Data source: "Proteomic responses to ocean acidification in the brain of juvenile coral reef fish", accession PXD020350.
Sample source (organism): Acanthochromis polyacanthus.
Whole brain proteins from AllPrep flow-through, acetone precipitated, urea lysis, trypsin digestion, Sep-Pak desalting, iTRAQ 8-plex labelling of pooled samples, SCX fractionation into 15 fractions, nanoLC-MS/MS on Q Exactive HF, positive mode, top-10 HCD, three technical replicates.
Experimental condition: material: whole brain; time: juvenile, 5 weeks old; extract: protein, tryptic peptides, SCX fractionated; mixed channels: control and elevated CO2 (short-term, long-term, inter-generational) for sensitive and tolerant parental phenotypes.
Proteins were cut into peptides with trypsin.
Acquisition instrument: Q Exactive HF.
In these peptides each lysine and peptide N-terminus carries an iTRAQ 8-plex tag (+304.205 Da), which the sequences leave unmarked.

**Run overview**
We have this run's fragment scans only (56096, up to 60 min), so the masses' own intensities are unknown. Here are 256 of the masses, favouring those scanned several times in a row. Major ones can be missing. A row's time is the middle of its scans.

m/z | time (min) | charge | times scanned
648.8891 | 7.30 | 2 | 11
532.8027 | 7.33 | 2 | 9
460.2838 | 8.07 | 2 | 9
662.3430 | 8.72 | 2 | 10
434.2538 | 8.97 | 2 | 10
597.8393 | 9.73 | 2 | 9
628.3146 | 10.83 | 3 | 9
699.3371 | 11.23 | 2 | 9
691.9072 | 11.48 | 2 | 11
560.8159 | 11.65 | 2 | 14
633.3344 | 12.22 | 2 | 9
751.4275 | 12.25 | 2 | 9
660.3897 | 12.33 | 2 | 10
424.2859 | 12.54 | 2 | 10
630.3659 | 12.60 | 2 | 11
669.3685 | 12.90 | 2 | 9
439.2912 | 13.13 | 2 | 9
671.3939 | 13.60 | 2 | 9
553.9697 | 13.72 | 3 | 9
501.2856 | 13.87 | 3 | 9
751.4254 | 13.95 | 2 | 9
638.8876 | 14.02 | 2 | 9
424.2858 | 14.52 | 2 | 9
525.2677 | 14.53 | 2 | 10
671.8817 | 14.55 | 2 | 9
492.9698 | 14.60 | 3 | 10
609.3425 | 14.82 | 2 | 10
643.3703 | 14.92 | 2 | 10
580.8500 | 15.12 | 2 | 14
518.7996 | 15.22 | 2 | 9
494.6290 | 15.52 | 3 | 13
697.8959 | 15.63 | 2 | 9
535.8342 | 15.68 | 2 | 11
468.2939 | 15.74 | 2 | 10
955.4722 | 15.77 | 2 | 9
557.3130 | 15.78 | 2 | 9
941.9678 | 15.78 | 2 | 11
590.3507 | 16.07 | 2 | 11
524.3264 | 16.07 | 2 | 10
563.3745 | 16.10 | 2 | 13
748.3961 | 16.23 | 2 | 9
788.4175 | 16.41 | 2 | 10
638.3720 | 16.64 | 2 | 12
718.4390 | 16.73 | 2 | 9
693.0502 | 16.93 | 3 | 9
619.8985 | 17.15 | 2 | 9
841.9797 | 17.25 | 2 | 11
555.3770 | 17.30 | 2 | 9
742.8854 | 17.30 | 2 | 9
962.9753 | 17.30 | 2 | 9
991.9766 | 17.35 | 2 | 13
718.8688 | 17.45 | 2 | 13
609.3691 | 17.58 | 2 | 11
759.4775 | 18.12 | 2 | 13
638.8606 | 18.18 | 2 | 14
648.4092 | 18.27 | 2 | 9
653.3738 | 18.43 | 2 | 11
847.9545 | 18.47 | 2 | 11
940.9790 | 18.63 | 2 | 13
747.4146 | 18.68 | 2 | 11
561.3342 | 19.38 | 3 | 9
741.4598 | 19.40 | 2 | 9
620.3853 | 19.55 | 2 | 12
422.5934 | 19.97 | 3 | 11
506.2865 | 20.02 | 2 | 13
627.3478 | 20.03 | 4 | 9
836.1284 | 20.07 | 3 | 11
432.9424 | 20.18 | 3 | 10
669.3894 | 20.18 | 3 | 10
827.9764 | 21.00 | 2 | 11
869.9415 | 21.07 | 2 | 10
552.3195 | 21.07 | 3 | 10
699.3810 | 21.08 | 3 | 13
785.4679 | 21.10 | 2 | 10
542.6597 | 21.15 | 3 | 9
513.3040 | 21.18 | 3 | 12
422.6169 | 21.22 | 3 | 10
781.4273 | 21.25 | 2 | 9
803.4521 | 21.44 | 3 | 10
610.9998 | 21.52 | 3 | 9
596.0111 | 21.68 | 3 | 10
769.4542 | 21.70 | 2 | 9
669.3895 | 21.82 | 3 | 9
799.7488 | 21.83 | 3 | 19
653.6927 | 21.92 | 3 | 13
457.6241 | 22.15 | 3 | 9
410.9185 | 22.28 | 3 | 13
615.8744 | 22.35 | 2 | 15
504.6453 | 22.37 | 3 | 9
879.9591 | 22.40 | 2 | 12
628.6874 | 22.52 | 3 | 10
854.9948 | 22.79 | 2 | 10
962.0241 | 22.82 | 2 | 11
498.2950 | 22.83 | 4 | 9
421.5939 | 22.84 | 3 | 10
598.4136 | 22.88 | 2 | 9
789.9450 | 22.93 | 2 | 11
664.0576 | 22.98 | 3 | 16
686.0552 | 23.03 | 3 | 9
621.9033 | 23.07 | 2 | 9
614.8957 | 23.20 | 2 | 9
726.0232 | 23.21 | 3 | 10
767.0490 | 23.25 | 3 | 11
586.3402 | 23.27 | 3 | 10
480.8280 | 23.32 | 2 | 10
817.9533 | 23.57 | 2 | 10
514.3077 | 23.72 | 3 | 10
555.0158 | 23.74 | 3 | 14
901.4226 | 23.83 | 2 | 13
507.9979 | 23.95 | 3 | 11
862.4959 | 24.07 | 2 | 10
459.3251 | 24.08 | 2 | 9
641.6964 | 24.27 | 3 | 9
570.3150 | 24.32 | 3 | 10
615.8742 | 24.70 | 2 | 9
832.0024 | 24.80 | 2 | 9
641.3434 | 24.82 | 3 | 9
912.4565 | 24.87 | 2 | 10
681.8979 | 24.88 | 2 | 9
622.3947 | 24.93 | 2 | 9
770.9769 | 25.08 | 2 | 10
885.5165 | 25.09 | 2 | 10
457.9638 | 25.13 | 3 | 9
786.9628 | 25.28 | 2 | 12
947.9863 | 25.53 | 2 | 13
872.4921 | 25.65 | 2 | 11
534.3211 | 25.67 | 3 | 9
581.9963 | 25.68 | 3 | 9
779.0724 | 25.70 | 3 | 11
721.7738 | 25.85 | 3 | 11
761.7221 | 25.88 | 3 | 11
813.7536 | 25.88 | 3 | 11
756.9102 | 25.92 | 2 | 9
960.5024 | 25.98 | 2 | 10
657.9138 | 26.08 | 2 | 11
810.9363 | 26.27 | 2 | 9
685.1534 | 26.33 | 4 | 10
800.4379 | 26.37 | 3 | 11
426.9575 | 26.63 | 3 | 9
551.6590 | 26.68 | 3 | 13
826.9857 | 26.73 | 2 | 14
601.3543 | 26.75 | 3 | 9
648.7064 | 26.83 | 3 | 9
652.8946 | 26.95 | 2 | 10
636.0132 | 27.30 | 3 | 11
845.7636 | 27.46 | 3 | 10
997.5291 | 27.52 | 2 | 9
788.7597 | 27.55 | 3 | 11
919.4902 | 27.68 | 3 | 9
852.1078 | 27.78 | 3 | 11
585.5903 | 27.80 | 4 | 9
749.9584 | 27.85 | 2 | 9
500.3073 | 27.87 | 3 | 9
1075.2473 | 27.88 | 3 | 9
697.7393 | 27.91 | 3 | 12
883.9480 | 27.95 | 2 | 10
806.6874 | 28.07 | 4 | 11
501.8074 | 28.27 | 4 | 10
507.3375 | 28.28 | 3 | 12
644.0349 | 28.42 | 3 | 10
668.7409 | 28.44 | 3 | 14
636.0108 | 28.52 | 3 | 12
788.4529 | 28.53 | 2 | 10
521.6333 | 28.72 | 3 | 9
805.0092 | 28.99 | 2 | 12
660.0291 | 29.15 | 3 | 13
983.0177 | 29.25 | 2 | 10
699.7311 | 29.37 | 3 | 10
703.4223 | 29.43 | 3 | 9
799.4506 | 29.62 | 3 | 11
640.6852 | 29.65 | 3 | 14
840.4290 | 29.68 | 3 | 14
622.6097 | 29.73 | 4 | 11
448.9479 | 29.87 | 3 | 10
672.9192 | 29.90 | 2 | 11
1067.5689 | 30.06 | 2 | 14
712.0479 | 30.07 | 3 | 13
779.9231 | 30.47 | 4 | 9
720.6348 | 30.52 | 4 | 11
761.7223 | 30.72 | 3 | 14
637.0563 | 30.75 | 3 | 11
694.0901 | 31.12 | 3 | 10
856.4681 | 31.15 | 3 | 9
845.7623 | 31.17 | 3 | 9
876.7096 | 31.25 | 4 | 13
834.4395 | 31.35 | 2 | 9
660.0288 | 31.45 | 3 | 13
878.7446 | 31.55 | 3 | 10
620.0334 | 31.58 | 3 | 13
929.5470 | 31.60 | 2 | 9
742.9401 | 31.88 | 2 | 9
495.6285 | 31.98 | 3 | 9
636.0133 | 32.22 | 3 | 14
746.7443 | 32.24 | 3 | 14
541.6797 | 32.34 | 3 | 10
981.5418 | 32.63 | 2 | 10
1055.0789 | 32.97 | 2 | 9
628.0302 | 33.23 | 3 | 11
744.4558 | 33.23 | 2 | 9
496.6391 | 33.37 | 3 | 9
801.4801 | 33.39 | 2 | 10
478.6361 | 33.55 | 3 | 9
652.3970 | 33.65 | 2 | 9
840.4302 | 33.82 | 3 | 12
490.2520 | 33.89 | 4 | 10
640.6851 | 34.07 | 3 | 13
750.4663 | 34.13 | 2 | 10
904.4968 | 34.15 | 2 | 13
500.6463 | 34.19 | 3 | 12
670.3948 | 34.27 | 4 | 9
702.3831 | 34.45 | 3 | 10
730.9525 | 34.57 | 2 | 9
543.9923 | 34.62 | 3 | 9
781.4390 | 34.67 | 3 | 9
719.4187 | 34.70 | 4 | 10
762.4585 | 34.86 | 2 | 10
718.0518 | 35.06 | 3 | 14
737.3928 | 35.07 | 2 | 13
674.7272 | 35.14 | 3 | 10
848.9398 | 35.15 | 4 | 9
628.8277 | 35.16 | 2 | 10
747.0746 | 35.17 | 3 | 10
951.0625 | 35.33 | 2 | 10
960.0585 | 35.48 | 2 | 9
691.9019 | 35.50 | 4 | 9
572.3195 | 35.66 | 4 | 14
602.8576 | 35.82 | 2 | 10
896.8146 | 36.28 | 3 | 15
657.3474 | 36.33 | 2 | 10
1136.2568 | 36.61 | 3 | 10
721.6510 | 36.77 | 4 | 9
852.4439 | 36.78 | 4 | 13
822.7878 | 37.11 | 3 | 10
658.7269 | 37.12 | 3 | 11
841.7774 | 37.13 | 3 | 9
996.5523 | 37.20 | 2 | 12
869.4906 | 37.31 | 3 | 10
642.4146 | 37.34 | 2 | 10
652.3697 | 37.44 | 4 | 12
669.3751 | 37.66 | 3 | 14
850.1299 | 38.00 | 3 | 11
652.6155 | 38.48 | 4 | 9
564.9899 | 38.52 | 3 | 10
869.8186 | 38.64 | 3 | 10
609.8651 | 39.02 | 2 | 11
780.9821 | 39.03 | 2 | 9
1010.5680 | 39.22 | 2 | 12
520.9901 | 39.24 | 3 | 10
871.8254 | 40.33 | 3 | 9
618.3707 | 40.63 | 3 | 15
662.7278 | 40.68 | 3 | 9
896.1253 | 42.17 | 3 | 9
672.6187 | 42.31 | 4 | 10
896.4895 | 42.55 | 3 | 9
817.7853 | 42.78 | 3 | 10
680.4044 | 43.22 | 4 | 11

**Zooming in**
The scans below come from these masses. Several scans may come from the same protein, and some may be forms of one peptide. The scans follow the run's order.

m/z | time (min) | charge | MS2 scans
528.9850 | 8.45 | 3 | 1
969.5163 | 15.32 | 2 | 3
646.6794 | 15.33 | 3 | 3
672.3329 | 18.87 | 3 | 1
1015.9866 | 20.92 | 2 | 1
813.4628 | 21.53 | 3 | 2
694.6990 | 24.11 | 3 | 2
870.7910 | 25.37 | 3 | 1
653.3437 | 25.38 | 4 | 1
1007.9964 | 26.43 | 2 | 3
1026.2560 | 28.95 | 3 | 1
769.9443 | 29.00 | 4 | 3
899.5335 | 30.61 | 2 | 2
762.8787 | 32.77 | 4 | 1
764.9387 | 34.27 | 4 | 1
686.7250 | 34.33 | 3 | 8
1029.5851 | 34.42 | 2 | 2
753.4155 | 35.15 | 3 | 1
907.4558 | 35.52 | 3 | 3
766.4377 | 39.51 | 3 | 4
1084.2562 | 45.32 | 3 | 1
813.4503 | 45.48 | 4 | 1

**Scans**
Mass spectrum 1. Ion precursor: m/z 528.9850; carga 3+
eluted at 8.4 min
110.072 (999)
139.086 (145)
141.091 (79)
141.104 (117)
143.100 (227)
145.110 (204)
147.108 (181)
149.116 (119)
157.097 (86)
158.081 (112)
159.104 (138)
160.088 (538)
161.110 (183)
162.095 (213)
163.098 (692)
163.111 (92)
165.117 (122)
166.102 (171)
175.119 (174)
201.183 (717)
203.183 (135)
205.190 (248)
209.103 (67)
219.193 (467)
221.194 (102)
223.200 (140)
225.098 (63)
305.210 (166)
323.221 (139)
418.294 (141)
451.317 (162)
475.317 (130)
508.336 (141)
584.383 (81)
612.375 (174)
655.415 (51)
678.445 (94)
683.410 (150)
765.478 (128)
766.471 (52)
Peak labels:
ion	m/z
y1 +K	451.317
y2 +G	508.336
y4 +GI	678.445
y5 +S	765.478
b1 +I	418.294
b2 +G	475.317
b3 +H	612.375
b4 +A	683.410
a3	584.383
a4	655.415
immonium H	110.072
tag ion	305.210
Candidate: IGHAHSGIGK
Confidence: 0.99

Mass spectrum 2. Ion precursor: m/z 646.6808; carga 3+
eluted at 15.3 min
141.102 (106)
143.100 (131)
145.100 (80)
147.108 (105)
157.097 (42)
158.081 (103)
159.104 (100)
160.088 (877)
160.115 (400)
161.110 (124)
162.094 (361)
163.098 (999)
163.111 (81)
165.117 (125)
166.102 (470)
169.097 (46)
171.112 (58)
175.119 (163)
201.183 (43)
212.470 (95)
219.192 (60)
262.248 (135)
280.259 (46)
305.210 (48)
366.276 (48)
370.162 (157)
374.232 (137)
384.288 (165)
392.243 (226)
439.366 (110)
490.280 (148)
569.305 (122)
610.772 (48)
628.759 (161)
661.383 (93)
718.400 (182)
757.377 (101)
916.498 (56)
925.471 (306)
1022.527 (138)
Peak labels:
ion	m/z
y1 +R	175.119
y5	569.305
y7 +TS	757.377
y9 +PA	925.471
y10 +P	1022.527
b1 +S	392.243
b4 +PTA	661.383
b5 +G	718.400
b7 +PT	916.498
tag ion	305.210
Candidate: SPTAGPTPPATSPAPER
Confidence: 0.99

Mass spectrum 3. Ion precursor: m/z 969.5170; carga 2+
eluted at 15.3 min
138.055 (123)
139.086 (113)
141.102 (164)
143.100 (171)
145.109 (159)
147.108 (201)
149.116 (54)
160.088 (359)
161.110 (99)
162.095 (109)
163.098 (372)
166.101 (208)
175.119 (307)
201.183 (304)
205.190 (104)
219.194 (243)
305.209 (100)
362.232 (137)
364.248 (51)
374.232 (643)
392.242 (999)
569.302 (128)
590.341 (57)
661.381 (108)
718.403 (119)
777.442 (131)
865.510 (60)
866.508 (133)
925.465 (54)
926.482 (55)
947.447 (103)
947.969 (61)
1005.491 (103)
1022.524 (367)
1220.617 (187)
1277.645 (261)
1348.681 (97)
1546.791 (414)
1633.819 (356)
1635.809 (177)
Same neutral mass as scan 2, at another charge and at about the same time. The peaks in common include scan 2's b1, b4, b5, y1, y5, y9 and y10.
Peak labels:
ion	m/z
y1 +R	175.119
y5	569.302
y9	925.465
y10 +P	1022.524
y12 +PT	1220.617
y13 +G	1277.645
y14 +A	1348.681
y16 +PT	1546.791
b1 +S	392.242
b3 +PT	590.341
b4 +A	661.381
b5 +G	718.403
y10-NH3	1005.491
a1	364.248
Candidate: SPTAGPTPPATSPAPER
Confidence: 0.99

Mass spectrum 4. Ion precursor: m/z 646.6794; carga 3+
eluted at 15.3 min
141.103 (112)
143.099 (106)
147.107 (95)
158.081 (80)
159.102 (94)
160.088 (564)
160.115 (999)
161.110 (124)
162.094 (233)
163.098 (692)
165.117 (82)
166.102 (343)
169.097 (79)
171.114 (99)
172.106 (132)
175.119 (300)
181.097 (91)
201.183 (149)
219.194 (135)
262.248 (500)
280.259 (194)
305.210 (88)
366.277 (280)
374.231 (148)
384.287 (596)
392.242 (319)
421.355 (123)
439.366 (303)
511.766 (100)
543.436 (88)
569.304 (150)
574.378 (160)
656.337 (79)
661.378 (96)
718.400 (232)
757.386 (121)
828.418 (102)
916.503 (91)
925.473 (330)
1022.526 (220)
The same neutral mass as scan 3, in a different charge state and at about the same time. Recurring here: that scan's b1, b4, b5, y1, y5, y9 and y10.
Peak labels:
ion	m/z
y1 +R	175.119
y5	569.304
y6 +S	656.337
y7 +T	757.386
y8 +A	828.418
y9 +P	925.473
y10 +P	1022.526
y10²⁺	511.766
b1 +S	392.242
b4 +PTA	661.378
b5 +G	718.400
b7 +PT	916.503
tag ion	305.210
Candidate: SPTAGPTPPATSPAPER
Confidence: 0.99

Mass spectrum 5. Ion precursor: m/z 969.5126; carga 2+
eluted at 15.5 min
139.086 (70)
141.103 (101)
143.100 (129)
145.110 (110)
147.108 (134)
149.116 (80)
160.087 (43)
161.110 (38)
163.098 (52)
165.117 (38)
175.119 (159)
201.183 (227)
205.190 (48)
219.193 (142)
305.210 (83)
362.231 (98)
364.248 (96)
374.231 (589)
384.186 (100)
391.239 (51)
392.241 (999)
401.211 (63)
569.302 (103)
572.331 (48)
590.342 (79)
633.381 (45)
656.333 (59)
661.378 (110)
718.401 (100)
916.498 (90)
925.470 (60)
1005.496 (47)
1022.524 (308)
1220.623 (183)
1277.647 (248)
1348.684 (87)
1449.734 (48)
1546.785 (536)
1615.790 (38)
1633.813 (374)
Same neutral mass as scan 4, in a different charge state and at about the same time. Shared peaks include scan 4's b4, b5, b7, y1, y5, y6, y9 and y10.
Peak labels:
ion	m/z
y1 +R	175.119
y3 +PE	401.211
y5 +PA	569.302
y6 +S	656.333
y9 +PAT	925.470
y10 +P	1022.524
y12 +PT	1220.623
y13 +G	1277.647
y14 +A	1348.684
y15 +T	1449.734
y16 +P	1546.785
b1 +S	392.241
b3 +PT	590.342
b4 +A	661.378
b5 +G	718.401
b7 +PT	916.498
y3-NH3	384.186
y10-NH3	1005.496
b3-H2O	572.331
a1	364.248
a4	633.381
tag ion	305.210
Candidate: SPTAGPTPPATSPAPER
Confidence: 0.99

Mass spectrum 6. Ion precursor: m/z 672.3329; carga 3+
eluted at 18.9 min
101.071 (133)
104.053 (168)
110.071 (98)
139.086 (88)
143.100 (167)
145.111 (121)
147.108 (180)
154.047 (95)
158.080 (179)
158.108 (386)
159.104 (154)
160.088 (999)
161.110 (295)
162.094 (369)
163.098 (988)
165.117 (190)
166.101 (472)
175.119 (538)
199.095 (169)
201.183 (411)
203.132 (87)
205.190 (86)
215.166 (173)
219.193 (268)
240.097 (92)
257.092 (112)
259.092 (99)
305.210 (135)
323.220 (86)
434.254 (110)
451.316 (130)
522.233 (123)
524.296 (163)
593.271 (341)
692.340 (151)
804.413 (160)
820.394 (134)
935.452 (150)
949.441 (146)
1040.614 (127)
Peak labels:
ion	m/z
y1 +R	175.119
y4 +MTD	522.233
y5 +A	593.271
y6 +V	692.340
y7 +Q	820.394
y8 +E	949.441
b6-H2O	804.413
b7-H2O	935.452
immonium Q	101.071
immonium M	104.053
tag ion	305.210
Candidate: SNTGSAMLEQVAMTDR
Confidence: 0.90

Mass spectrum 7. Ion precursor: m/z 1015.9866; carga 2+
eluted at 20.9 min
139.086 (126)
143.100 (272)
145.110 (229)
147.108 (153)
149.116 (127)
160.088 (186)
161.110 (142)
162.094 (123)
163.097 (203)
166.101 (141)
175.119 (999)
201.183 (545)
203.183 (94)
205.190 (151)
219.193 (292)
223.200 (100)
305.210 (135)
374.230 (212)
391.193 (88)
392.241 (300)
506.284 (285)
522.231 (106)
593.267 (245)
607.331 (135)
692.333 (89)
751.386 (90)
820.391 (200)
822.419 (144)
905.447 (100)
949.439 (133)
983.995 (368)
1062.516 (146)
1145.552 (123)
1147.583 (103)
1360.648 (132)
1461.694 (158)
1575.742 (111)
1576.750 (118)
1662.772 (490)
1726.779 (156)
Compared with scan 6, this peptide measures about 15.98 Da heavier. Recurring here: that scan's y1, y4, y5, y6, y7 and y8.
Peak labels:
ion	m/z
y1 +R	175.119
y3 +TD	391.193
y4 +M	522.231
y5 +A	593.267
y6 +V	692.333
y7 +Q	820.391
y8 +E	949.439
y9 +L	1062.516
b1 +S	392.241
b2 +N	506.284
b3 +T	607.331
b5 +GS	751.386
b6 +A	822.419
y10-CH4SO	1145.552
y13-CH4SO	1360.648
y14-CH4SO	1461.694
y15-CH4SO	1575.742
b9-CH4SO	1147.583
tag ion	305.210
y15-CH4SO iso1	1576.750
Candidate: SNTGSAM(+15.99)LEQVAMTDR
Confidence: 0.99

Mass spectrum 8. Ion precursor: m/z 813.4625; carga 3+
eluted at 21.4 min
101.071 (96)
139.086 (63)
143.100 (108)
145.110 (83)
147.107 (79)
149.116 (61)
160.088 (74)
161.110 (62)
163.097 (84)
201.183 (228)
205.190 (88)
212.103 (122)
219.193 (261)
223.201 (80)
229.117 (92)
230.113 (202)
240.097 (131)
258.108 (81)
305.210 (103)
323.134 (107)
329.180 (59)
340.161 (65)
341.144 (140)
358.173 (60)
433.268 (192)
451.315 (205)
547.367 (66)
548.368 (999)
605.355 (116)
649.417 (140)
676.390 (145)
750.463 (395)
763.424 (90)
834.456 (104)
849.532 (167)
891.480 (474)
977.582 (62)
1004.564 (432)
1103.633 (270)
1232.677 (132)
Peak labels:
ion	m/z
y1 +K	451.315
y2 +P	548.368
y3 +T	649.417
y4 +T	750.463
y5 +V	849.532
y6 +Q	977.582
b1 +Q	433.268
b3 +TA	605.355
b4 +A	676.390
b5 +S	763.424
b6 +A	834.456
b7 +G	891.480
b8 +L	1004.564
b9 +V	1103.633
b10 +E	1232.677
int QT-H2O	212.103
int VE	229.117
int QT	230.113
int EQ-H2O	240.097
int EQ	258.108
int TQV	329.180
int QTQ-H2O	340.161
int QTQ	358.173
immonium Q	101.071
tag ion	305.210
Candidate: QTAASAGLVEQTQVTTPK
Confidence: 0.99

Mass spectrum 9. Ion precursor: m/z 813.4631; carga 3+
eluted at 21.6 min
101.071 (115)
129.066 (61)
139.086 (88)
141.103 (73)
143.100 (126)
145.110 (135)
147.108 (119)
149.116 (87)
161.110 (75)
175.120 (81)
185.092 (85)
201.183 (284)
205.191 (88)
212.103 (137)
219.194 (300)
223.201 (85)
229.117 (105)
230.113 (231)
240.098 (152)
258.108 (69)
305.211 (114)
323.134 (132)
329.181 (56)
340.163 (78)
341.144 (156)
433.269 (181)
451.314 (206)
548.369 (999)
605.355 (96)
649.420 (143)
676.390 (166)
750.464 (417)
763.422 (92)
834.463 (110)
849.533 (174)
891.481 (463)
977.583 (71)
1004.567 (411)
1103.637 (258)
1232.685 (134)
Same precursor as scan 8 and at about the same time. The peaks in common include that scan's b9, b10, y1, y2, y3, y4, y5 and y6.
Peak labels:
ion	m/z
y1 +K	451.314
y2 +P	548.369
y3 +T	649.420
y4 +T	750.464
y5 +V	849.533
y6 +Q	977.583
b1 +Q	433.269
b3 +TA	605.355
b4 +A	676.390
b5 +S	763.422
b6 +A	834.463
b7 +G	891.481
b8 +L	1004.567
b9 +V	1103.637
b10 +E	1232.685
int AG	129.066
int QT-H2O	212.103
int VE	229.117
int QT	230.113
int EQ-H2O	240.098
int EQ	258.108
int TQV	329.181
immonium Q	101.071
tag ion	305.211
Candidate: QTAASAGLVEQTQVTTPK
Confidence: 0.99

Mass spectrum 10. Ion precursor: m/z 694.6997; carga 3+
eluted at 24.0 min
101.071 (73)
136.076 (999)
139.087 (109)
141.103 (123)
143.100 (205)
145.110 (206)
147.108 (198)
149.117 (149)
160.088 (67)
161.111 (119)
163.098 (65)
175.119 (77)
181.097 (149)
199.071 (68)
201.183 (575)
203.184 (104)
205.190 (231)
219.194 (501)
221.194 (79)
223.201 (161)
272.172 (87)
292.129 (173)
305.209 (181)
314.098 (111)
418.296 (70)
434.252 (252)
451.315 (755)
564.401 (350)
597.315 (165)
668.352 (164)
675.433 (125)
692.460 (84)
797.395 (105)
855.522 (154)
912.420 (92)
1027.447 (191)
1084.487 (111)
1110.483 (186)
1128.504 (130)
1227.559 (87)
Peak labels:
ion	m/z
y1 +K	451.315
y2 +L	564.401
y3 +Q	692.460
y4 +Y	855.522
b1 +E	434.252
b2 +Y	597.315
b3 +A	668.352
b4 +E	797.395
b5 +D	912.420
b6 +D	1027.447
b7 +T	1128.504
b8 +V	1227.559
y3-NH3	675.433
b7-H2O	1110.483
int YQ	292.129
immonium Q	101.071
immonium Y	136.076
tag ion	305.209
Candidate: EYAEDDTVYQLK
Confidence: 0.99

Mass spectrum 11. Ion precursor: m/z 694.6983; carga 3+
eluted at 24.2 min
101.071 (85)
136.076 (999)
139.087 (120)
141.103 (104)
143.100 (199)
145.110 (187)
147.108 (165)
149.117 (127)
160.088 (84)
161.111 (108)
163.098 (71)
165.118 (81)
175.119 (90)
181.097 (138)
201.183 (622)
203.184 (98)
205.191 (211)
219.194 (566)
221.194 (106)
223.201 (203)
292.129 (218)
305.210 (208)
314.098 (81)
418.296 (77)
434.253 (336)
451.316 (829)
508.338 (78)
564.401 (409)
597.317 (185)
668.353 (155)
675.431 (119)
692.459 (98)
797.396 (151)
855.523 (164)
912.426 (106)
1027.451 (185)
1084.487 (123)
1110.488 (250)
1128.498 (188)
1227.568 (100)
The same precursor as scan 10 and at about the same time. Shared peaks include scan 10's b5, b6, b7, b8, y1, y2, y3 and y4.
Peak labels:
ion	m/z
y1 +K	451.316
y2 +L	564.401
y3 +Q	692.459
y4 +Y	855.523
b1 +E	434.253
b2 +Y	597.317
b3 +A	668.353
b4 +E	797.396
b5 +D	912.426
b6 +D	1027.451
b7 +T	1128.498
b8 +V	1227.568
y3-NH3	675.431
b7-H2O	1110.488
int YQ	292.129
immonium Q	101.071
immonium Y	136.076
tag ion	305.210
Candidate: EYAEDDTVYQLK
Confidence: 0.99

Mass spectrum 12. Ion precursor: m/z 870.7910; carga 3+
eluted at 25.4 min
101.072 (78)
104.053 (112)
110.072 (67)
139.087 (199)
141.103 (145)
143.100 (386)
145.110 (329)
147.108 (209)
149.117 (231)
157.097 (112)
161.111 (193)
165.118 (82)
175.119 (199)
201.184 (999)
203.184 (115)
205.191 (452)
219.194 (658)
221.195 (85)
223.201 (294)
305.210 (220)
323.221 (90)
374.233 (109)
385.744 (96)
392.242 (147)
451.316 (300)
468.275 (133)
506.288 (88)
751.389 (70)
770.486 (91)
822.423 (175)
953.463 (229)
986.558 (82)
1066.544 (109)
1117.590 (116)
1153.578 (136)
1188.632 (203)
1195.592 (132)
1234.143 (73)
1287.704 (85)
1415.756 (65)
Against scan 6, the neutral mass is about 595.37 Da heavier. Shifted by that mass: that scan's y1 to 770.486 (y3 here), y4 to 1117.590 (y6 here), y5 to 1188.632 (y7 here), y6 to 1287.704 (y8 here), y7 to 1415.756 (y9 here).
Peak labels:
ion	m/z
y1 +K	451.316
y3 +RY	770.486
y3²⁺	385.744
y5 +TD	986.558
y6 +M	1117.590
y7 +A	1188.632
y8 +V	1287.704
y9 +Q	1415.756
b1 +S	392.242
b2 +N	506.288
b5 +TGS	751.389
b6 +A	822.423
b7 +M	953.463
b8 +L	1066.544
b9 +E	1195.592
immonium Q	101.072
immonium M	104.053
tag ion	305.210
Candidate: SNTGSAMLEQVAMTDRYK
Confidence: 0.99

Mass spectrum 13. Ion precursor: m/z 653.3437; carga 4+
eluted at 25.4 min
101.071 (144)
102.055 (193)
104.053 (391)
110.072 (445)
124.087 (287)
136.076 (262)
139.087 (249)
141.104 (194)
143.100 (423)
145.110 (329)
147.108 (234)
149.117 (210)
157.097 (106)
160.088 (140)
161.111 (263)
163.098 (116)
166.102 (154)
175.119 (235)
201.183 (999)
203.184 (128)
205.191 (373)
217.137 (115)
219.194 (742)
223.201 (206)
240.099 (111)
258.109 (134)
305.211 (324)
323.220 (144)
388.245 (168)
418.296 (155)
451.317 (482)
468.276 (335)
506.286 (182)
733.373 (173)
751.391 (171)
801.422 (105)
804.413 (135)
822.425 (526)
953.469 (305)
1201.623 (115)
The same neutral mass as scan 12, at another charge and at about the same time. Shared peaks include scan 12's b2, b5, b6, b7 and y1.
Peak labels:
ion	m/z
y1 +K	451.317
b2 +SN	506.286
b5 +TGS	751.391
b6 +A	822.425
b7 +M	953.469
b5-H2O	733.373
b6-H2O	804.413
immonium Q	101.071
immonium E	102.055
immonium M	104.053
immonium Y	136.076
tag ion	305.211
Candidate: SNTGSAMLEQVAMTDRYK
Confidence: 0.90

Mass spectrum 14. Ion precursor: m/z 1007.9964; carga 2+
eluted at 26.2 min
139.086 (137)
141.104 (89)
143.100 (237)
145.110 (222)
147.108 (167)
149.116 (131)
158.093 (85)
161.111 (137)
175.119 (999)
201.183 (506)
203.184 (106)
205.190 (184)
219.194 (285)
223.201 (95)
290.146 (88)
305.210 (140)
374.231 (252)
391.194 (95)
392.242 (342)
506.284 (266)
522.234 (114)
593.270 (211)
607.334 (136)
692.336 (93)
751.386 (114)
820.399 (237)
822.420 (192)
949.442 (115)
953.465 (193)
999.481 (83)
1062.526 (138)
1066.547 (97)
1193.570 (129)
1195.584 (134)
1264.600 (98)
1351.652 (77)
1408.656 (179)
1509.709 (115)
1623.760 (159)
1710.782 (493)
The same neutral mass as scan 6, in a different charge state, but 7 min later. Recurring here: that scan's y1, y4, y5, y6, y7 and y8.
Peak labels:
ion	m/z
y1 +R	175.119
y2 +D	290.146
y3 +T	391.194
y4 +M	522.234
y5 +A	593.270
y6 +V	692.336
y7 +Q	820.399
y8 +E	949.442
y9 +L	1062.526
y10 +M	1193.570
y11 +A	1264.600
y12 +S	1351.652
y13 +G	1408.656
y14 +T	1509.709
y15 +N	1623.760
b1 +S	392.242
b2 +N	506.284
b3 +T	607.334
b5 +GS	751.386
b6 +A	822.420
b7 +M	953.465
b8 +L	1066.547
b9 +E	1195.584
y1-NH3	158.093
precursor-NH3²⁺	999.481
tag ion	305.210
Candidate: SNTGSAMLEQVAMTDR
Confidence: 0.99

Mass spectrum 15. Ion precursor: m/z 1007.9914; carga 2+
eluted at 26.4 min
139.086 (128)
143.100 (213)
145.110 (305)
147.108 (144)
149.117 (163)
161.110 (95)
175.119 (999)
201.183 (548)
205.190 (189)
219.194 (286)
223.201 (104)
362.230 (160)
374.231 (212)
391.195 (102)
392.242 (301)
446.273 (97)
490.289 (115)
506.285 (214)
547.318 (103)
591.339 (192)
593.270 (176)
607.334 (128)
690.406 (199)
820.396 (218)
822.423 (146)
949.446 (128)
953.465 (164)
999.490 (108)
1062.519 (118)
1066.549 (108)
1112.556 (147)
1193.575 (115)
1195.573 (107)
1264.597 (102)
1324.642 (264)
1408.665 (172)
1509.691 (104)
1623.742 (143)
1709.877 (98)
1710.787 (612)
The same neutral mass as scan 6, in a different charge state, but 8 min later. The peaks in common include scan 6's y1, y5, y7 and y8.
Peak labels:
ion	m/z
y1 +R	175.119
y3 +TD	391.195
y5 +AM	593.270
y7 +QV	820.396
y8 +E	949.446
y9 +L	1062.519
y10 +M	1193.575
y11 +A	1264.597
y13 +GS	1408.665
y14 +T	1509.691
y15 +N	1623.742
b1 +S	392.242
b2 +N	506.285
b3 +T	607.334
b6 +GSA	822.423
b7 +M	953.465
b8 +L	1066.549
b9 +E	1195.573
precursor-NH3²⁺	999.490
Candidate: SNTGSAMLEQVAMTDR
Confidence: 0.99

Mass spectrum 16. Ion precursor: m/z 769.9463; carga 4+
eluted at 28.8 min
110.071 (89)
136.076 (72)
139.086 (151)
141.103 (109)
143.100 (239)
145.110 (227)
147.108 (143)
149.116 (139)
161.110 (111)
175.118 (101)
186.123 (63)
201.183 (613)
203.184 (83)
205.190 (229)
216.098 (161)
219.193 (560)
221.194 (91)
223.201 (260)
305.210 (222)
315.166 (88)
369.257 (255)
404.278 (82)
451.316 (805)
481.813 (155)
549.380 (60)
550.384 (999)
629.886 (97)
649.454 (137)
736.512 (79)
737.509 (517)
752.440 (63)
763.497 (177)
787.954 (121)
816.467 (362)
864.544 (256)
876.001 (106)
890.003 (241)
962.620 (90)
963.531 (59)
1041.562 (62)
Peak labels:
ion	m/z
y1 +K	451.316
y2 +V	550.384
y3 +V	649.454
y4 +N	763.497
y5 +T	864.544
b1 +K	737.509
b1²⁺	369.257
b3 +PQ	962.620
b3²⁺	481.813
b6²⁺ +PAQ	629.886
b9²⁺ +STG	752.440
b10²⁺ +A	787.954
b11²⁺ +G	816.467
b12²⁺ +F	890.003
b13²⁺ +F	963.531
b15-H2O²⁺	1041.562
int QS	216.098
int TNV	315.166
tag ion	305.210
Candidate: KPQPAQSTGAGFFSSITNVVK
Confidence: 0.99

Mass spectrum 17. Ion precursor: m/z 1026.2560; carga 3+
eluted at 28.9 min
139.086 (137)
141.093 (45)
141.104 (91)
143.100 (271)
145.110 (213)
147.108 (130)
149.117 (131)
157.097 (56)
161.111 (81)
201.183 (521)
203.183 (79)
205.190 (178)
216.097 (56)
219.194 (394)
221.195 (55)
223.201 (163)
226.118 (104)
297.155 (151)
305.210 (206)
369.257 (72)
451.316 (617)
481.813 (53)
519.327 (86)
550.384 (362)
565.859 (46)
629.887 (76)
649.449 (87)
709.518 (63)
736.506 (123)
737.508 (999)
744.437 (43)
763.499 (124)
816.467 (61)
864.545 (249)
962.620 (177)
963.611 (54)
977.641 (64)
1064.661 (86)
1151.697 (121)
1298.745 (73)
The same neutral mass as scan 16, at another charge and at about the same time. The peaks in common include that scan's b3²⁺, b6²⁺, b11²⁺, y1, y2, y3, y4 and y5.
Peak labels:
ion	m/z
y1 +K	451.316
y2 +V	550.384
y3 +V	649.449
y4 +N	763.499
y5 +T	864.545
y6 +I	977.641
y7 +S	1064.661
y8 +S	1151.697
y9 +F	1298.745
b1 +K	737.508
b1²⁺	369.257
b3 +PQ	962.620
b3²⁺	481.813
b5²⁺ +PA	565.859
b6²⁺ +Q	629.887
b11²⁺	816.467
a1	709.518
int QS	216.097
int PQ	226.118
int QPA	297.155
tag ion	305.210
Candidate: KPQPAQSTGAGFFSSITNVVK
Confidence: 0.99

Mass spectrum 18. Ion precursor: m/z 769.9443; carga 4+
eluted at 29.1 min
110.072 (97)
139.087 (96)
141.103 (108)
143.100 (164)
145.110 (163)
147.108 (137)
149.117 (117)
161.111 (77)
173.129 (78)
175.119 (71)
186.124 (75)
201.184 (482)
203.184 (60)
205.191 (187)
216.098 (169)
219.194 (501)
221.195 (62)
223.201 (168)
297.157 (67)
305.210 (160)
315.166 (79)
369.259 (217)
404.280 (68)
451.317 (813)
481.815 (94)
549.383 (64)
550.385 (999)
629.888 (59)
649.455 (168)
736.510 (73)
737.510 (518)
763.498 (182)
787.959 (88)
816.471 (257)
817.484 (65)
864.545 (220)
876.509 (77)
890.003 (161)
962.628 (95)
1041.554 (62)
The same neutral mass as scan 17, at another charge and at about the same time. Recurring here: that scan's b3²⁺, b6²⁺, b11²⁺, y1, y2, y3, y4 and y5.
Peak labels:
ion	m/z
y1 +K	451.317
y2 +V	550.385
y3 +V	649.455
y4 +N	763.498
y5 +T	864.545
b1 +K	737.510
b1²⁺	369.259
b3 +PQ	962.628
b3²⁺	481.815
b6²⁺ +PAQ	629.888
b10²⁺	787.959
b11²⁺ +G	816.471
b12²⁺ +F	890.003
b15-H2O²⁺	1041.554
int QS	216.098
int QPA	297.157
int TNV	315.166
tag ion	305.210
Candidate: KPQPAQSTGAGFFSSITNVVK
Confidence: 0.99

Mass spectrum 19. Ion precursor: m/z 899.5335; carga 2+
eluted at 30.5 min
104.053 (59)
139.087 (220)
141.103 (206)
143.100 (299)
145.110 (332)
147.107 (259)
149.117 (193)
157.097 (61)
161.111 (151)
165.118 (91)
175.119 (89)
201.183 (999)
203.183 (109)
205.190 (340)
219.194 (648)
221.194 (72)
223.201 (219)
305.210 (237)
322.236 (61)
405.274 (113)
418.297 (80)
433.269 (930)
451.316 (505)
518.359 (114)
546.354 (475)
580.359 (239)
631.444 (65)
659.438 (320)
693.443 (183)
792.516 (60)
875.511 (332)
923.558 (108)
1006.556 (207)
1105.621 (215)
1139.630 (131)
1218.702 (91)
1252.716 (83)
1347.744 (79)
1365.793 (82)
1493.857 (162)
Peak labels:
ion	m/z
y1 +K	451.316
y2 +E	580.359
y3 +I	693.443
y4 +V	792.516
y5 +M	923.558
y7 +TD	1139.630
y8 +I	1252.716
y9 +L	1365.793
b1 +Q	433.269
b2 +L	546.354
b3 +I	659.438
b5 +TD	875.511
b6 +M	1006.556
b7 +V	1105.621
b8 +I	1218.702
b9 +E	1347.744
a1	405.274
a2	518.359
a3	631.444
immonium M	104.053
tag ion	305.210
Candidate: QLITDMVIEK
Confidence: 0.99

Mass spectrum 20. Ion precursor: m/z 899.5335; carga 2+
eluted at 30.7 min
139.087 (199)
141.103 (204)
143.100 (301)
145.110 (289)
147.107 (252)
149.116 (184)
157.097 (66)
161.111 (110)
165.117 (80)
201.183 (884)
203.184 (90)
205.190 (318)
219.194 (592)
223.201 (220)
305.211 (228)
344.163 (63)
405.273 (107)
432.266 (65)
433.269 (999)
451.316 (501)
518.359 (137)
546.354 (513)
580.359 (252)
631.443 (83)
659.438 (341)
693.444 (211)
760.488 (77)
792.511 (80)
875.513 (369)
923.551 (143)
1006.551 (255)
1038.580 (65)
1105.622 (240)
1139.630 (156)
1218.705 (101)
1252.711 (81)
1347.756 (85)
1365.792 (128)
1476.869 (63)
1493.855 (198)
The same precursor as scan 19 and at about the same time. Recurring here: that scan's y1, y2, y3, y4, y5, y7, y8 and y9.
Peak labels:
ion	m/z
y1 +K	451.316
y2 +E	580.359
y3 +I	693.444
y4 +V	792.511
y5 +M	923.551
y6 +D	1038.580
y7 +T	1139.630
y8 +I	1252.711
y9 +L	1365.792
b1 +Q	433.269
b2 +L	546.354
b3 +I	659.438
b4 +T	760.488
b5 +D	875.513
b6 +M	1006.551
b7 +V	1105.622
b8 +I	1218.705
b9 +E	1347.756
a1	405.273
a2	518.359
a3	631.443
tag ion	305.211
Candidate: QLITDMVIEK
Confidence: 0.99

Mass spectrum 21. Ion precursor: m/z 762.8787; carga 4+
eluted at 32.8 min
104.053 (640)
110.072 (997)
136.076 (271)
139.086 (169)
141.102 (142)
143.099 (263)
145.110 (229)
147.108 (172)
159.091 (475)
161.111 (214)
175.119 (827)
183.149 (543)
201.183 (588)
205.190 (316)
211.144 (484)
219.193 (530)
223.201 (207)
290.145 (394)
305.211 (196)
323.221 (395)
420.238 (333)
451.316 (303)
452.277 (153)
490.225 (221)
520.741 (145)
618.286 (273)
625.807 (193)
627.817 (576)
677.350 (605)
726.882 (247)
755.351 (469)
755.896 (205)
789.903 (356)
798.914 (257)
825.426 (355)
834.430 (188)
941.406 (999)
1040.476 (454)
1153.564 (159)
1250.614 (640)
Peak labels:
ion	m/z
y1 +R	175.119
y2 +D	290.145
y4 +AE	490.225
y5 +Q	618.286
y6 +H	755.351
y8 +GE	941.406
y9 +V	1040.476
y9²⁺	520.741
y10 +L	1153.564
y11 +P	1250.614
y11²⁺	625.807
b1 +D	420.238
b8²⁺	627.817
b9²⁺ +V	677.350
b10²⁺ +V	726.882
b12²⁺ +GS	798.914
b13²⁺ +A	834.430
b12-H2O²⁺	789.903
b13-H2O²⁺	825.426
int PL-CO	183.149
int PL	211.144
immonium M	104.053
immonium H	110.072
immonium Y	136.076
tag ion	305.211
Candidate: DGRDYITEVVGSAMPLVGEHQAEDR
Confidence: 0.99

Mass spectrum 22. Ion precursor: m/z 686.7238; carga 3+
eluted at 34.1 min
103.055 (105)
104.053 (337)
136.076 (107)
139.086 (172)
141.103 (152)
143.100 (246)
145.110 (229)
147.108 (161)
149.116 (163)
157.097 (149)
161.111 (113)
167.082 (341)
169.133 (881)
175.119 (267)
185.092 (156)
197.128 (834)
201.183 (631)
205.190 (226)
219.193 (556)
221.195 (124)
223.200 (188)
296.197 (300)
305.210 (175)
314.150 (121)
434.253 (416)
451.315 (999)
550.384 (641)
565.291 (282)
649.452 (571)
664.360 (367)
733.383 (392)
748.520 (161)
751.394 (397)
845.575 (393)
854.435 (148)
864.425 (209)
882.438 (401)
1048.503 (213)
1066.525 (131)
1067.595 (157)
Peak labels:
ion	m/z
y1 +K	451.315
y2 +V	550.384
y3 +V	649.452
y4 +V	748.520
y5 +P	845.575
b1 +E	434.253
b2 +M	565.291
b3 +V	664.360
b4 +S	751.394
b5 +M	882.438
b7 +PS	1066.525
b4-H2O	733.383
b5-H2O	864.425
b7-H2O	1048.503
a5	854.435
int PS-CO	157.097
int PS-H2O	167.082
int PV-CO	169.133
int PS	185.092
int PV	197.128
int PVV	296.197
immonium M	104.053
tag ion	305.210
Candidate: EMVSMPSFPVVVK
Confidence: 0.99

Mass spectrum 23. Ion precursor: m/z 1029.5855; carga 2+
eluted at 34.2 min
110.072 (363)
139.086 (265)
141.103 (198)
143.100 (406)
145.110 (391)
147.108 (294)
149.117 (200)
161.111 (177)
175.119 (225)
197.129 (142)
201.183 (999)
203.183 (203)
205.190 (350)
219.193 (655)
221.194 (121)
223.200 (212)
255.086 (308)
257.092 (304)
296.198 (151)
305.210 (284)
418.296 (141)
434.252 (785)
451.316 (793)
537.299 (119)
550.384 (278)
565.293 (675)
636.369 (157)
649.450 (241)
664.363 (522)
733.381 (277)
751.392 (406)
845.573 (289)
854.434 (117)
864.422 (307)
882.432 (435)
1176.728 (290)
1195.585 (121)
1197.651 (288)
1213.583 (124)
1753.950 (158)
The same neutral mass as scan 22, at another charge and at about the same time. Shared peaks include scan 22's b2, b3, b4, b5, y1, y2, y3 and y5.
Peak labels:
ion	m/z
y1 +K	451.316
y2 +V	550.384
y3 +V	649.450
y5 +PV	845.573
y8 +PSF	1176.728
b1 +E	434.252
b2 +M	565.293
b3 +V	664.363
b4 +S	751.392
b5 +M	882.432
b8 +PSF	1213.583
b4-H2O	733.381
b5-H2O	864.422
a2	537.299
a3	636.369
a5	854.434
int PV	197.129
int PVV	296.198
tag ion	305.210
Candidate: EMVSMPSFPVVVK
Confidence: 0.99

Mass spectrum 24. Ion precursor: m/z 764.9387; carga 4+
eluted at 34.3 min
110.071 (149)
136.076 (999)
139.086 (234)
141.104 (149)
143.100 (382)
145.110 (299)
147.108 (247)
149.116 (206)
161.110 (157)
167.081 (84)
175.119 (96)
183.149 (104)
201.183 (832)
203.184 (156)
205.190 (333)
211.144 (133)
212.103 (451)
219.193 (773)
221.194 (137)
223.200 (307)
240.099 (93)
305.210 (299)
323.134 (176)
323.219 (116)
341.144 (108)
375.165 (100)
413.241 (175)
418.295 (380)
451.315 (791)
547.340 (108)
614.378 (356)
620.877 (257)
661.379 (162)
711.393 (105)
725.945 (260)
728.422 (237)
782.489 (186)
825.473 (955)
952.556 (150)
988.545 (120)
Peak labels:
ion	m/z
y1 +K	451.315
y2 +Y	614.378
y3 +N	728.422
y4 +P	825.473
y4²⁺	413.241
y5 +Y	988.545
b1 +L	418.295
b4 +GAD	661.379
b5²⁺ +K	547.340
b6²⁺ +F	620.877
b8²⁺ +PL	725.945
b9²⁺ +I	782.489
y3-NH3	711.393
b12-H2O²⁺	952.556
int PL-CO	183.149
int PL	211.144
int PN	212.103
int YPN	375.165
immonium Y	136.076
tag ion	305.210
Candidate: LGADKFPLIEQTFYPNYK
Confidence: 0.99

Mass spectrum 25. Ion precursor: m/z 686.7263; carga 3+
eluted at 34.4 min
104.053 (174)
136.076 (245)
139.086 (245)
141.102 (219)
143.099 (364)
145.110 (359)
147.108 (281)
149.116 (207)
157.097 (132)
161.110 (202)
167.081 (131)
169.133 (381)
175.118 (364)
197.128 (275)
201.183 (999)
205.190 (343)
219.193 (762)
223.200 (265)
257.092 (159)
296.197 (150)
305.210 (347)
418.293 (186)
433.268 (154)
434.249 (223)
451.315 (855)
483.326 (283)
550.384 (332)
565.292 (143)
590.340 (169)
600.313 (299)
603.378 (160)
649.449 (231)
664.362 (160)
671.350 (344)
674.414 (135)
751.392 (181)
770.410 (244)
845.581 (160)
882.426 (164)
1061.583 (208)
Same neutral mass as scan 23, in a different charge state and at about the same time. The peaks in common include scan 23's b2, b3, b4, b5, y1, y2, y3 and y5.
Peak labels:
ion	m/z
y1 +K	451.315
y2 +V	550.384
y3 +V	649.449
y5 +PV	845.581
b1 +E	434.249
b2 +M	565.292
b3 +V	664.362
b4 +S	751.392
b5 +M	882.426
int PVV	296.197
immonium M	104.053
tag ion	305.210
Candidate: EMVSMPSFPVVVK
Confidence: 0.99

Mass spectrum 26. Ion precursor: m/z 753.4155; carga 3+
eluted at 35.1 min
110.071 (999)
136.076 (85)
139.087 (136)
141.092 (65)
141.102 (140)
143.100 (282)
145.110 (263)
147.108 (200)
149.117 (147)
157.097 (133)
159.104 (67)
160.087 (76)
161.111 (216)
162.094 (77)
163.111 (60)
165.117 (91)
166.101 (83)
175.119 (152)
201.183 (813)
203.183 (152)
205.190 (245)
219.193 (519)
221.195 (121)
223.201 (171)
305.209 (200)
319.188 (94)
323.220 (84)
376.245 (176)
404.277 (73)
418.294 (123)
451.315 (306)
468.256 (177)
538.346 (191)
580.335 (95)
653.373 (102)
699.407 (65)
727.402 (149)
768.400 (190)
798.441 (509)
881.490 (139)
Peak labels:
ion	m/z
y1 +K	451.315
y2 +S	538.346
y3 +D	653.373
y4 +D	768.400
y5 +L	881.490
b1 +A	376.245
b3 +FG	580.335
b4 +F	727.402
b5 +A	798.441
b6²⁺ +H	468.256
a4	699.407
immonium H	110.071
tag ion	305.209
Candidate: AFGFAHLESLLDDSK
Confidence: 0.99

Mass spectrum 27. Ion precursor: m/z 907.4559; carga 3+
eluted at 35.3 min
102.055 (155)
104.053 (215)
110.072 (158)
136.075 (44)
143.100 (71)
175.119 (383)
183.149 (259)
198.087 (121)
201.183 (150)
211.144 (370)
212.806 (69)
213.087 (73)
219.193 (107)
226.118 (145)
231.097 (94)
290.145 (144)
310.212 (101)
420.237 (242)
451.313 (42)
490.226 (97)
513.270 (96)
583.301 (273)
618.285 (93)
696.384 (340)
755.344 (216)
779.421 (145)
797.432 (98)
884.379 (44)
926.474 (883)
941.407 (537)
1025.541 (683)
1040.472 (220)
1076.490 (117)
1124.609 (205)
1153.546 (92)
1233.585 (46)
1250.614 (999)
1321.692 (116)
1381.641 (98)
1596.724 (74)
Compared with scan 21, the neutral mass is about 328.14 Da lighter. The peaks in common include that scan's y2, y4, y5, y6, y8, y9, y10 and y11.
Peak labels:
ion	m/z
y1 +R	175.119
y2 +D	290.145
y4 +AE	490.226
y5 +Q	618.285
y6 +H	755.344
y7 +E	884.379
y8 +G	941.407
y9 +V	1040.472
y10 +L	1153.546
y11 +P	1250.614
y12 +M	1381.641
y15 +GSA	1596.724
b1 +D	420.237
b2 +Y	583.301
b3 +I	696.384
b4 +T	797.432
b5 +E	926.474
b6 +V	1025.541
b7 +V	1124.609
y11-NH3	1233.585
b4-H2O	779.421
b10-H2O	1321.692
int PL-CO	183.149
int PL	211.144
int TE-H2O	213.087
int TE	231.097
int PLV	310.212
immonium E	102.055
immonium M	104.053
immonium H	110.072
immonium Y	136.075
Candidate: DYITEVVGSAMPLVGEHQAEDR
Confidence: 0.99

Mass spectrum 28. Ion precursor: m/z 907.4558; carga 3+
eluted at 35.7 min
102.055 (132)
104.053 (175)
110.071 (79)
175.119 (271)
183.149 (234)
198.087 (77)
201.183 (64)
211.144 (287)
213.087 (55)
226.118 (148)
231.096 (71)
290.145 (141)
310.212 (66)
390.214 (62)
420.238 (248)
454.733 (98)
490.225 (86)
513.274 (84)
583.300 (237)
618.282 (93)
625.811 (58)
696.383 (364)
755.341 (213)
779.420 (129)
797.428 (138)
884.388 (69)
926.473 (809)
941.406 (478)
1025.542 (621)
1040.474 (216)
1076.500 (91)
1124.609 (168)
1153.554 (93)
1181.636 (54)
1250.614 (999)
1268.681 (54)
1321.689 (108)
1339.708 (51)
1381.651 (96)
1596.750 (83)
The same precursor as scan 27 and at about the same time. Recurring here: scan 27's y6, y7, y8, y9, y10, y11, y12 and y15.
Peak labels:
ion	m/z
y1 +R	175.119
y2 +D	290.145
y4 +AE	490.225
y5 +Q	618.282
y6 +H	755.341
y7 +E	884.388
y8 +G	941.406
y9 +V	1040.474
y10 +L	1153.554
y11 +P	1250.614
y11²⁺	625.811
y12 +M	1381.651
y15 +GSA	1596.750
b1 +D	420.238
b2 +Y	583.300
b3 +I	696.383
b4 +T	797.428
b5 +E	926.473
b6 +V	1025.542
b7 +V	1124.609
b8 +G	1181.636
b9 +S	1268.681
b10 +A	1339.708
b4-H2O	779.420
b10-H2O	1321.689
int PL-CO	183.149
int PL	211.144
int TE-H2O	213.087
int TE	231.096
int PLV	310.212
immonium E	102.055
immonium M	104.053
immonium H	110.071
Candidate: DYITEVVGSAMPLVGEHQAEDR
Confidence: 0.99

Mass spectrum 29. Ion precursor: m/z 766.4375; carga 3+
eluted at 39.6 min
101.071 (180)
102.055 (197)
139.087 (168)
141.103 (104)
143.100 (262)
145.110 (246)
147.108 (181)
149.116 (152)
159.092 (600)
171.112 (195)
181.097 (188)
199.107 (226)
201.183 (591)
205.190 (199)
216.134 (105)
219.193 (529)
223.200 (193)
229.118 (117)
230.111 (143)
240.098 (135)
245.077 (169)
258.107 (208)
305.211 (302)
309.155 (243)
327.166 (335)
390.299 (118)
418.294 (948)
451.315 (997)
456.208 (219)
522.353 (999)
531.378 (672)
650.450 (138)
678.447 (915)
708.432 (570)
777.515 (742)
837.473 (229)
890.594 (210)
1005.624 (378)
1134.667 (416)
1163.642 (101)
Peak labels:
ion	m/z
y1 +K	451.315
y2 +A	522.353
y3 +W	708.432
y4 +E	837.473
y7 +PTQ	1163.642
b1 +I	418.294
b2 +L	531.378
b3 +F	678.447
b4 +V	777.515
b5 +I	890.594
b6 +D	1005.624
b7 +E	1134.667
a1	390.299
a3	650.450
int PT-CO	171.112
int PT-H2O	181.097
int PT	199.107
int ID	229.118
int TQ	230.111
int QE-H2O	240.098
int DE	245.077
int QE	258.107
int PTQ-H2O	309.155
int PTQ	327.166
int EPTQ	456.208
immonium Q	101.071
immonium E	102.055
immonium W	159.092
tag ion	305.211
Candidate: ILFVIDEPTQEWAK
Confidence: 0.99

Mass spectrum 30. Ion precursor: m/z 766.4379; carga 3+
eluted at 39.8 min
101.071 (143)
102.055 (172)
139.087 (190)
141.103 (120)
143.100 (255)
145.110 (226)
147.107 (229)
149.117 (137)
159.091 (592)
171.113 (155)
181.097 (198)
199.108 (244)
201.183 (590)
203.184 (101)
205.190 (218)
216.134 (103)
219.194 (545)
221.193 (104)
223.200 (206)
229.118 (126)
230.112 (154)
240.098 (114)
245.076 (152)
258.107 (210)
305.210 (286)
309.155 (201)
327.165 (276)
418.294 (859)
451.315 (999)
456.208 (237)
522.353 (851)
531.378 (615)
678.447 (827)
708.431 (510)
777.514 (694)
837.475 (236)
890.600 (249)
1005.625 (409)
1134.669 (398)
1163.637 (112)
Same precursor as scan 29 and at about the same time. Recurring here: scan 29's b5, b6, b7, y1, y2, y3, y4 and y7.
Peak labels:
ion	m/z
y1 +K	451.315
y2 +A	522.353
y3 +W	708.431
y4 +E	837.475
y7 +PTQ	1163.637
b1 +I	418.294
b2 +L	531.378
b3 +F	678.447
b4 +V	777.514
b5 +I	890.600
b6 +D	1005.625
b7 +E	1134.669
int PT-CO	171.113
int PT-H2O	181.097
int PT	199.108
int ID	229.118
int TQ	230.112
int QE-H2O	240.098
int DE	245.076
int QE	258.107
int PTQ-H2O	309.155
int PTQ	327.165
int EPTQ	456.208
immonium Q	101.071
immonium E	102.055
immonium W	159.091
tag ion	305.210
Candidate: ILFVIDEPTQEWAK
Confidence: 0.99

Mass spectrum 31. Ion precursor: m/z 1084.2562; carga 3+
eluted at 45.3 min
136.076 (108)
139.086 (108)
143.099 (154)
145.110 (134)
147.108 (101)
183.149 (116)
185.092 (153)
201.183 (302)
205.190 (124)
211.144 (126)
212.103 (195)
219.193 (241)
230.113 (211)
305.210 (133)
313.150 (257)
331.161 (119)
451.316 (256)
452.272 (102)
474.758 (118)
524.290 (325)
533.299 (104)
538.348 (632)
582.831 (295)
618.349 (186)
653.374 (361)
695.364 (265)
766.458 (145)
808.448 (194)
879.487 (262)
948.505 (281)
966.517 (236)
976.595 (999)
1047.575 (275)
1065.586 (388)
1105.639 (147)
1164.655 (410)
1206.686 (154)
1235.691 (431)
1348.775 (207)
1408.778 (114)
Peak labels:
ion	m/z
y1 +K	451.316
y2 +S	538.348
y3 +D	653.374
y4 +I	766.458
y6 +PL	976.595
y7 +E	1105.639
y8 +T	1206.686
y10 +TT	1408.778
b3 +FQD	695.364
b4 +I	808.448
b5 +A	879.487
b6 +S	966.517
b7 +V	1065.586
b8 +V	1164.655
b9 +A	1235.691
b10 +L	1348.775
b6-H2O	948.505
b7-H2O	1047.575
int PL-CO	183.149
int PL	211.144
int TQ-H2O	212.103
int TQ	230.113
int TQT-H2O	313.150
int TQT	331.161
immonium Y	136.076
tag ion	305.210
Candidate: FQDIASVVALTQTYTTTEPLIDSK as its M+1 isotope
Confidence: 0.60
Close rivals: FQDIASVVALTQ(+0.98)TYTTTEPLIDSK (0.35)
The extra dalton could be deamidation or an isotope peak.

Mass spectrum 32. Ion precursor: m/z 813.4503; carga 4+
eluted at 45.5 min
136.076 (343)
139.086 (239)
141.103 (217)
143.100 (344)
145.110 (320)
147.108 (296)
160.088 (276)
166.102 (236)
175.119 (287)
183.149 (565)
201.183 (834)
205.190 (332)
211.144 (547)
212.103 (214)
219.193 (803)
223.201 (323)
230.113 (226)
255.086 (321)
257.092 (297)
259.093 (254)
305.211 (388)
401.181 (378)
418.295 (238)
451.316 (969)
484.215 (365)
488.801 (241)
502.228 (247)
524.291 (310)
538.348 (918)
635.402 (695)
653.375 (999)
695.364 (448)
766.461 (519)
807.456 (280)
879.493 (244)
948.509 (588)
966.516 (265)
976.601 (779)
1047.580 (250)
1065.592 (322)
Peak labels:
ion	m/z
y1 +K	451.316
y2 +S	538.348
y3 +D	653.375
y4 +I	766.461
y6 +PL	976.601
y6²⁺	488.801
b3 +FQD	695.364
b6 +IAS	966.516
b7 +V	1065.592
b6-H2O	948.509
b7-H2O	1047.580
int PL-CO	183.149
int PL	211.144
int TQ-H2O	212.103
int TQ	230.113
immonium Y	136.076
tag ion	305.211
Candidate: FQDIASVVALTQTYTTTEPLIDSK as its M+1 isotope
Confidence: 0.90

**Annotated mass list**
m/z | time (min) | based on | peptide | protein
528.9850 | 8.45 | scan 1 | IGHAHSGIGK | Synapsin-1 (A0A3Q1EWT8)
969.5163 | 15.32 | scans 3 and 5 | SPTAGPTPPATSPAPER | Synapsin-1 (A0A3Q1EWT8)
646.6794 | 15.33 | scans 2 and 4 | SPTAGPTPPATSPAPER | Synapsin-1 (A0A3Q1EWT8)
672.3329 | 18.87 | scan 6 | SNTGSAMLEQVAMTDR | Synapsin-1 (A0A3Q1EWT8)
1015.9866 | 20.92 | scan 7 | SNTGSAM(+15.99)LEQVAMTDR | Synapsin-1 (A0A3Q1EWT8)
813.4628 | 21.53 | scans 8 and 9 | QTAASAGLVEQTQVTTPK | Synapsin-1 (A0A3Q1EWT8)
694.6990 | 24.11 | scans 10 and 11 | EYAEDDTVYQLK | Ubiquitin thioesterase (A0A3Q1F6F5)
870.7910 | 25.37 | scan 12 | SNTGSAMLEQVAMTDRYK | Synapsin-1 (A0A3Q1EWT8)
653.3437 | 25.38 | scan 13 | SNTGSAMLEQVAMTDRYK | Synapsin-1 (A0A3Q1EWT8)
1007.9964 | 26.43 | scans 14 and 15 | SNTGSAMLEQVAMTDR | Synapsin-1 (A0A3Q1EWT8)
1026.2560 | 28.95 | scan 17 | KPQPAQSTGAGFFSSITNVVK | Synapsin-1 (A0A3Q1EWT8)
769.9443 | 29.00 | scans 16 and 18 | KPQPAQSTGAGFFSSITNVVK | Synapsin-1 (A0A3Q1EWT8)
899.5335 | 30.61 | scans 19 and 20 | QLITDMVIEK | Synapsin-1 (A0A3Q1EWT8)
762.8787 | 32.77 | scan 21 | DGRDYITEVVGSAMPLVGEHQAEDR | Synapsin-1 (A0A3Q1EWT8)
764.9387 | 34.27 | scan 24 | LGADKFPLIEQTFYPNYK | Synapsin-1 (A0A3Q1EWT8)
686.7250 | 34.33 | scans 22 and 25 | EMVSMPSFPVVVK | Synapsin-1 (A0A3Q1EWT8)
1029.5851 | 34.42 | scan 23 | EMVSMPSFPVVVK | Synapsin-1 (A0A3Q1EWT8)
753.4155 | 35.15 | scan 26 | AFGFAHLESLLDDSK | Ubiquitin thioesterase (A0A3Q1F6F5)
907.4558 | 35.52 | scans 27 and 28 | DYITEVVGSAMPLVGEHQAEDR | Synapsin-1 (A0A3Q1EWT8)
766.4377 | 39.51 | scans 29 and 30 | ILFVIDEPTQEWAK | Synapsin-1 (A0A3Q1EWT8)
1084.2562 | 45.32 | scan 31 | FQDIASVVALTQTYTTTEPLIDSK as its M+1 isotope (uncertain) | Synapsin-1 (A0A3Q1EWT8)
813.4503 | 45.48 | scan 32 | FQDIASVVALTQTYTTTEPLIDSK as its M+1 isotope | Synapsin-1 (A0A3Q1EWT8)

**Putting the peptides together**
- Scans 1, 2, 3, 4, 5, 6, 7, 8, 9, 12, 13, 14, 15, 16, 17, 18, 19, 20, 21, 22, 23, 24, 25, 27, 28, 29, 30, 31 and 32: 13 peptides of Synapsin-1 (A0A3Q1EWT8). These scans cover residues 44-99, 103-116, 227-267, 276-299, 325-342 and 367-401 of its 467 residues.
- Scans 10, 11 and 26: 2 peptides of Ubiquitin thioesterase (A0A3Q1F6F5). These scans cover residues 69-80 and 104-118 of its 280 residues.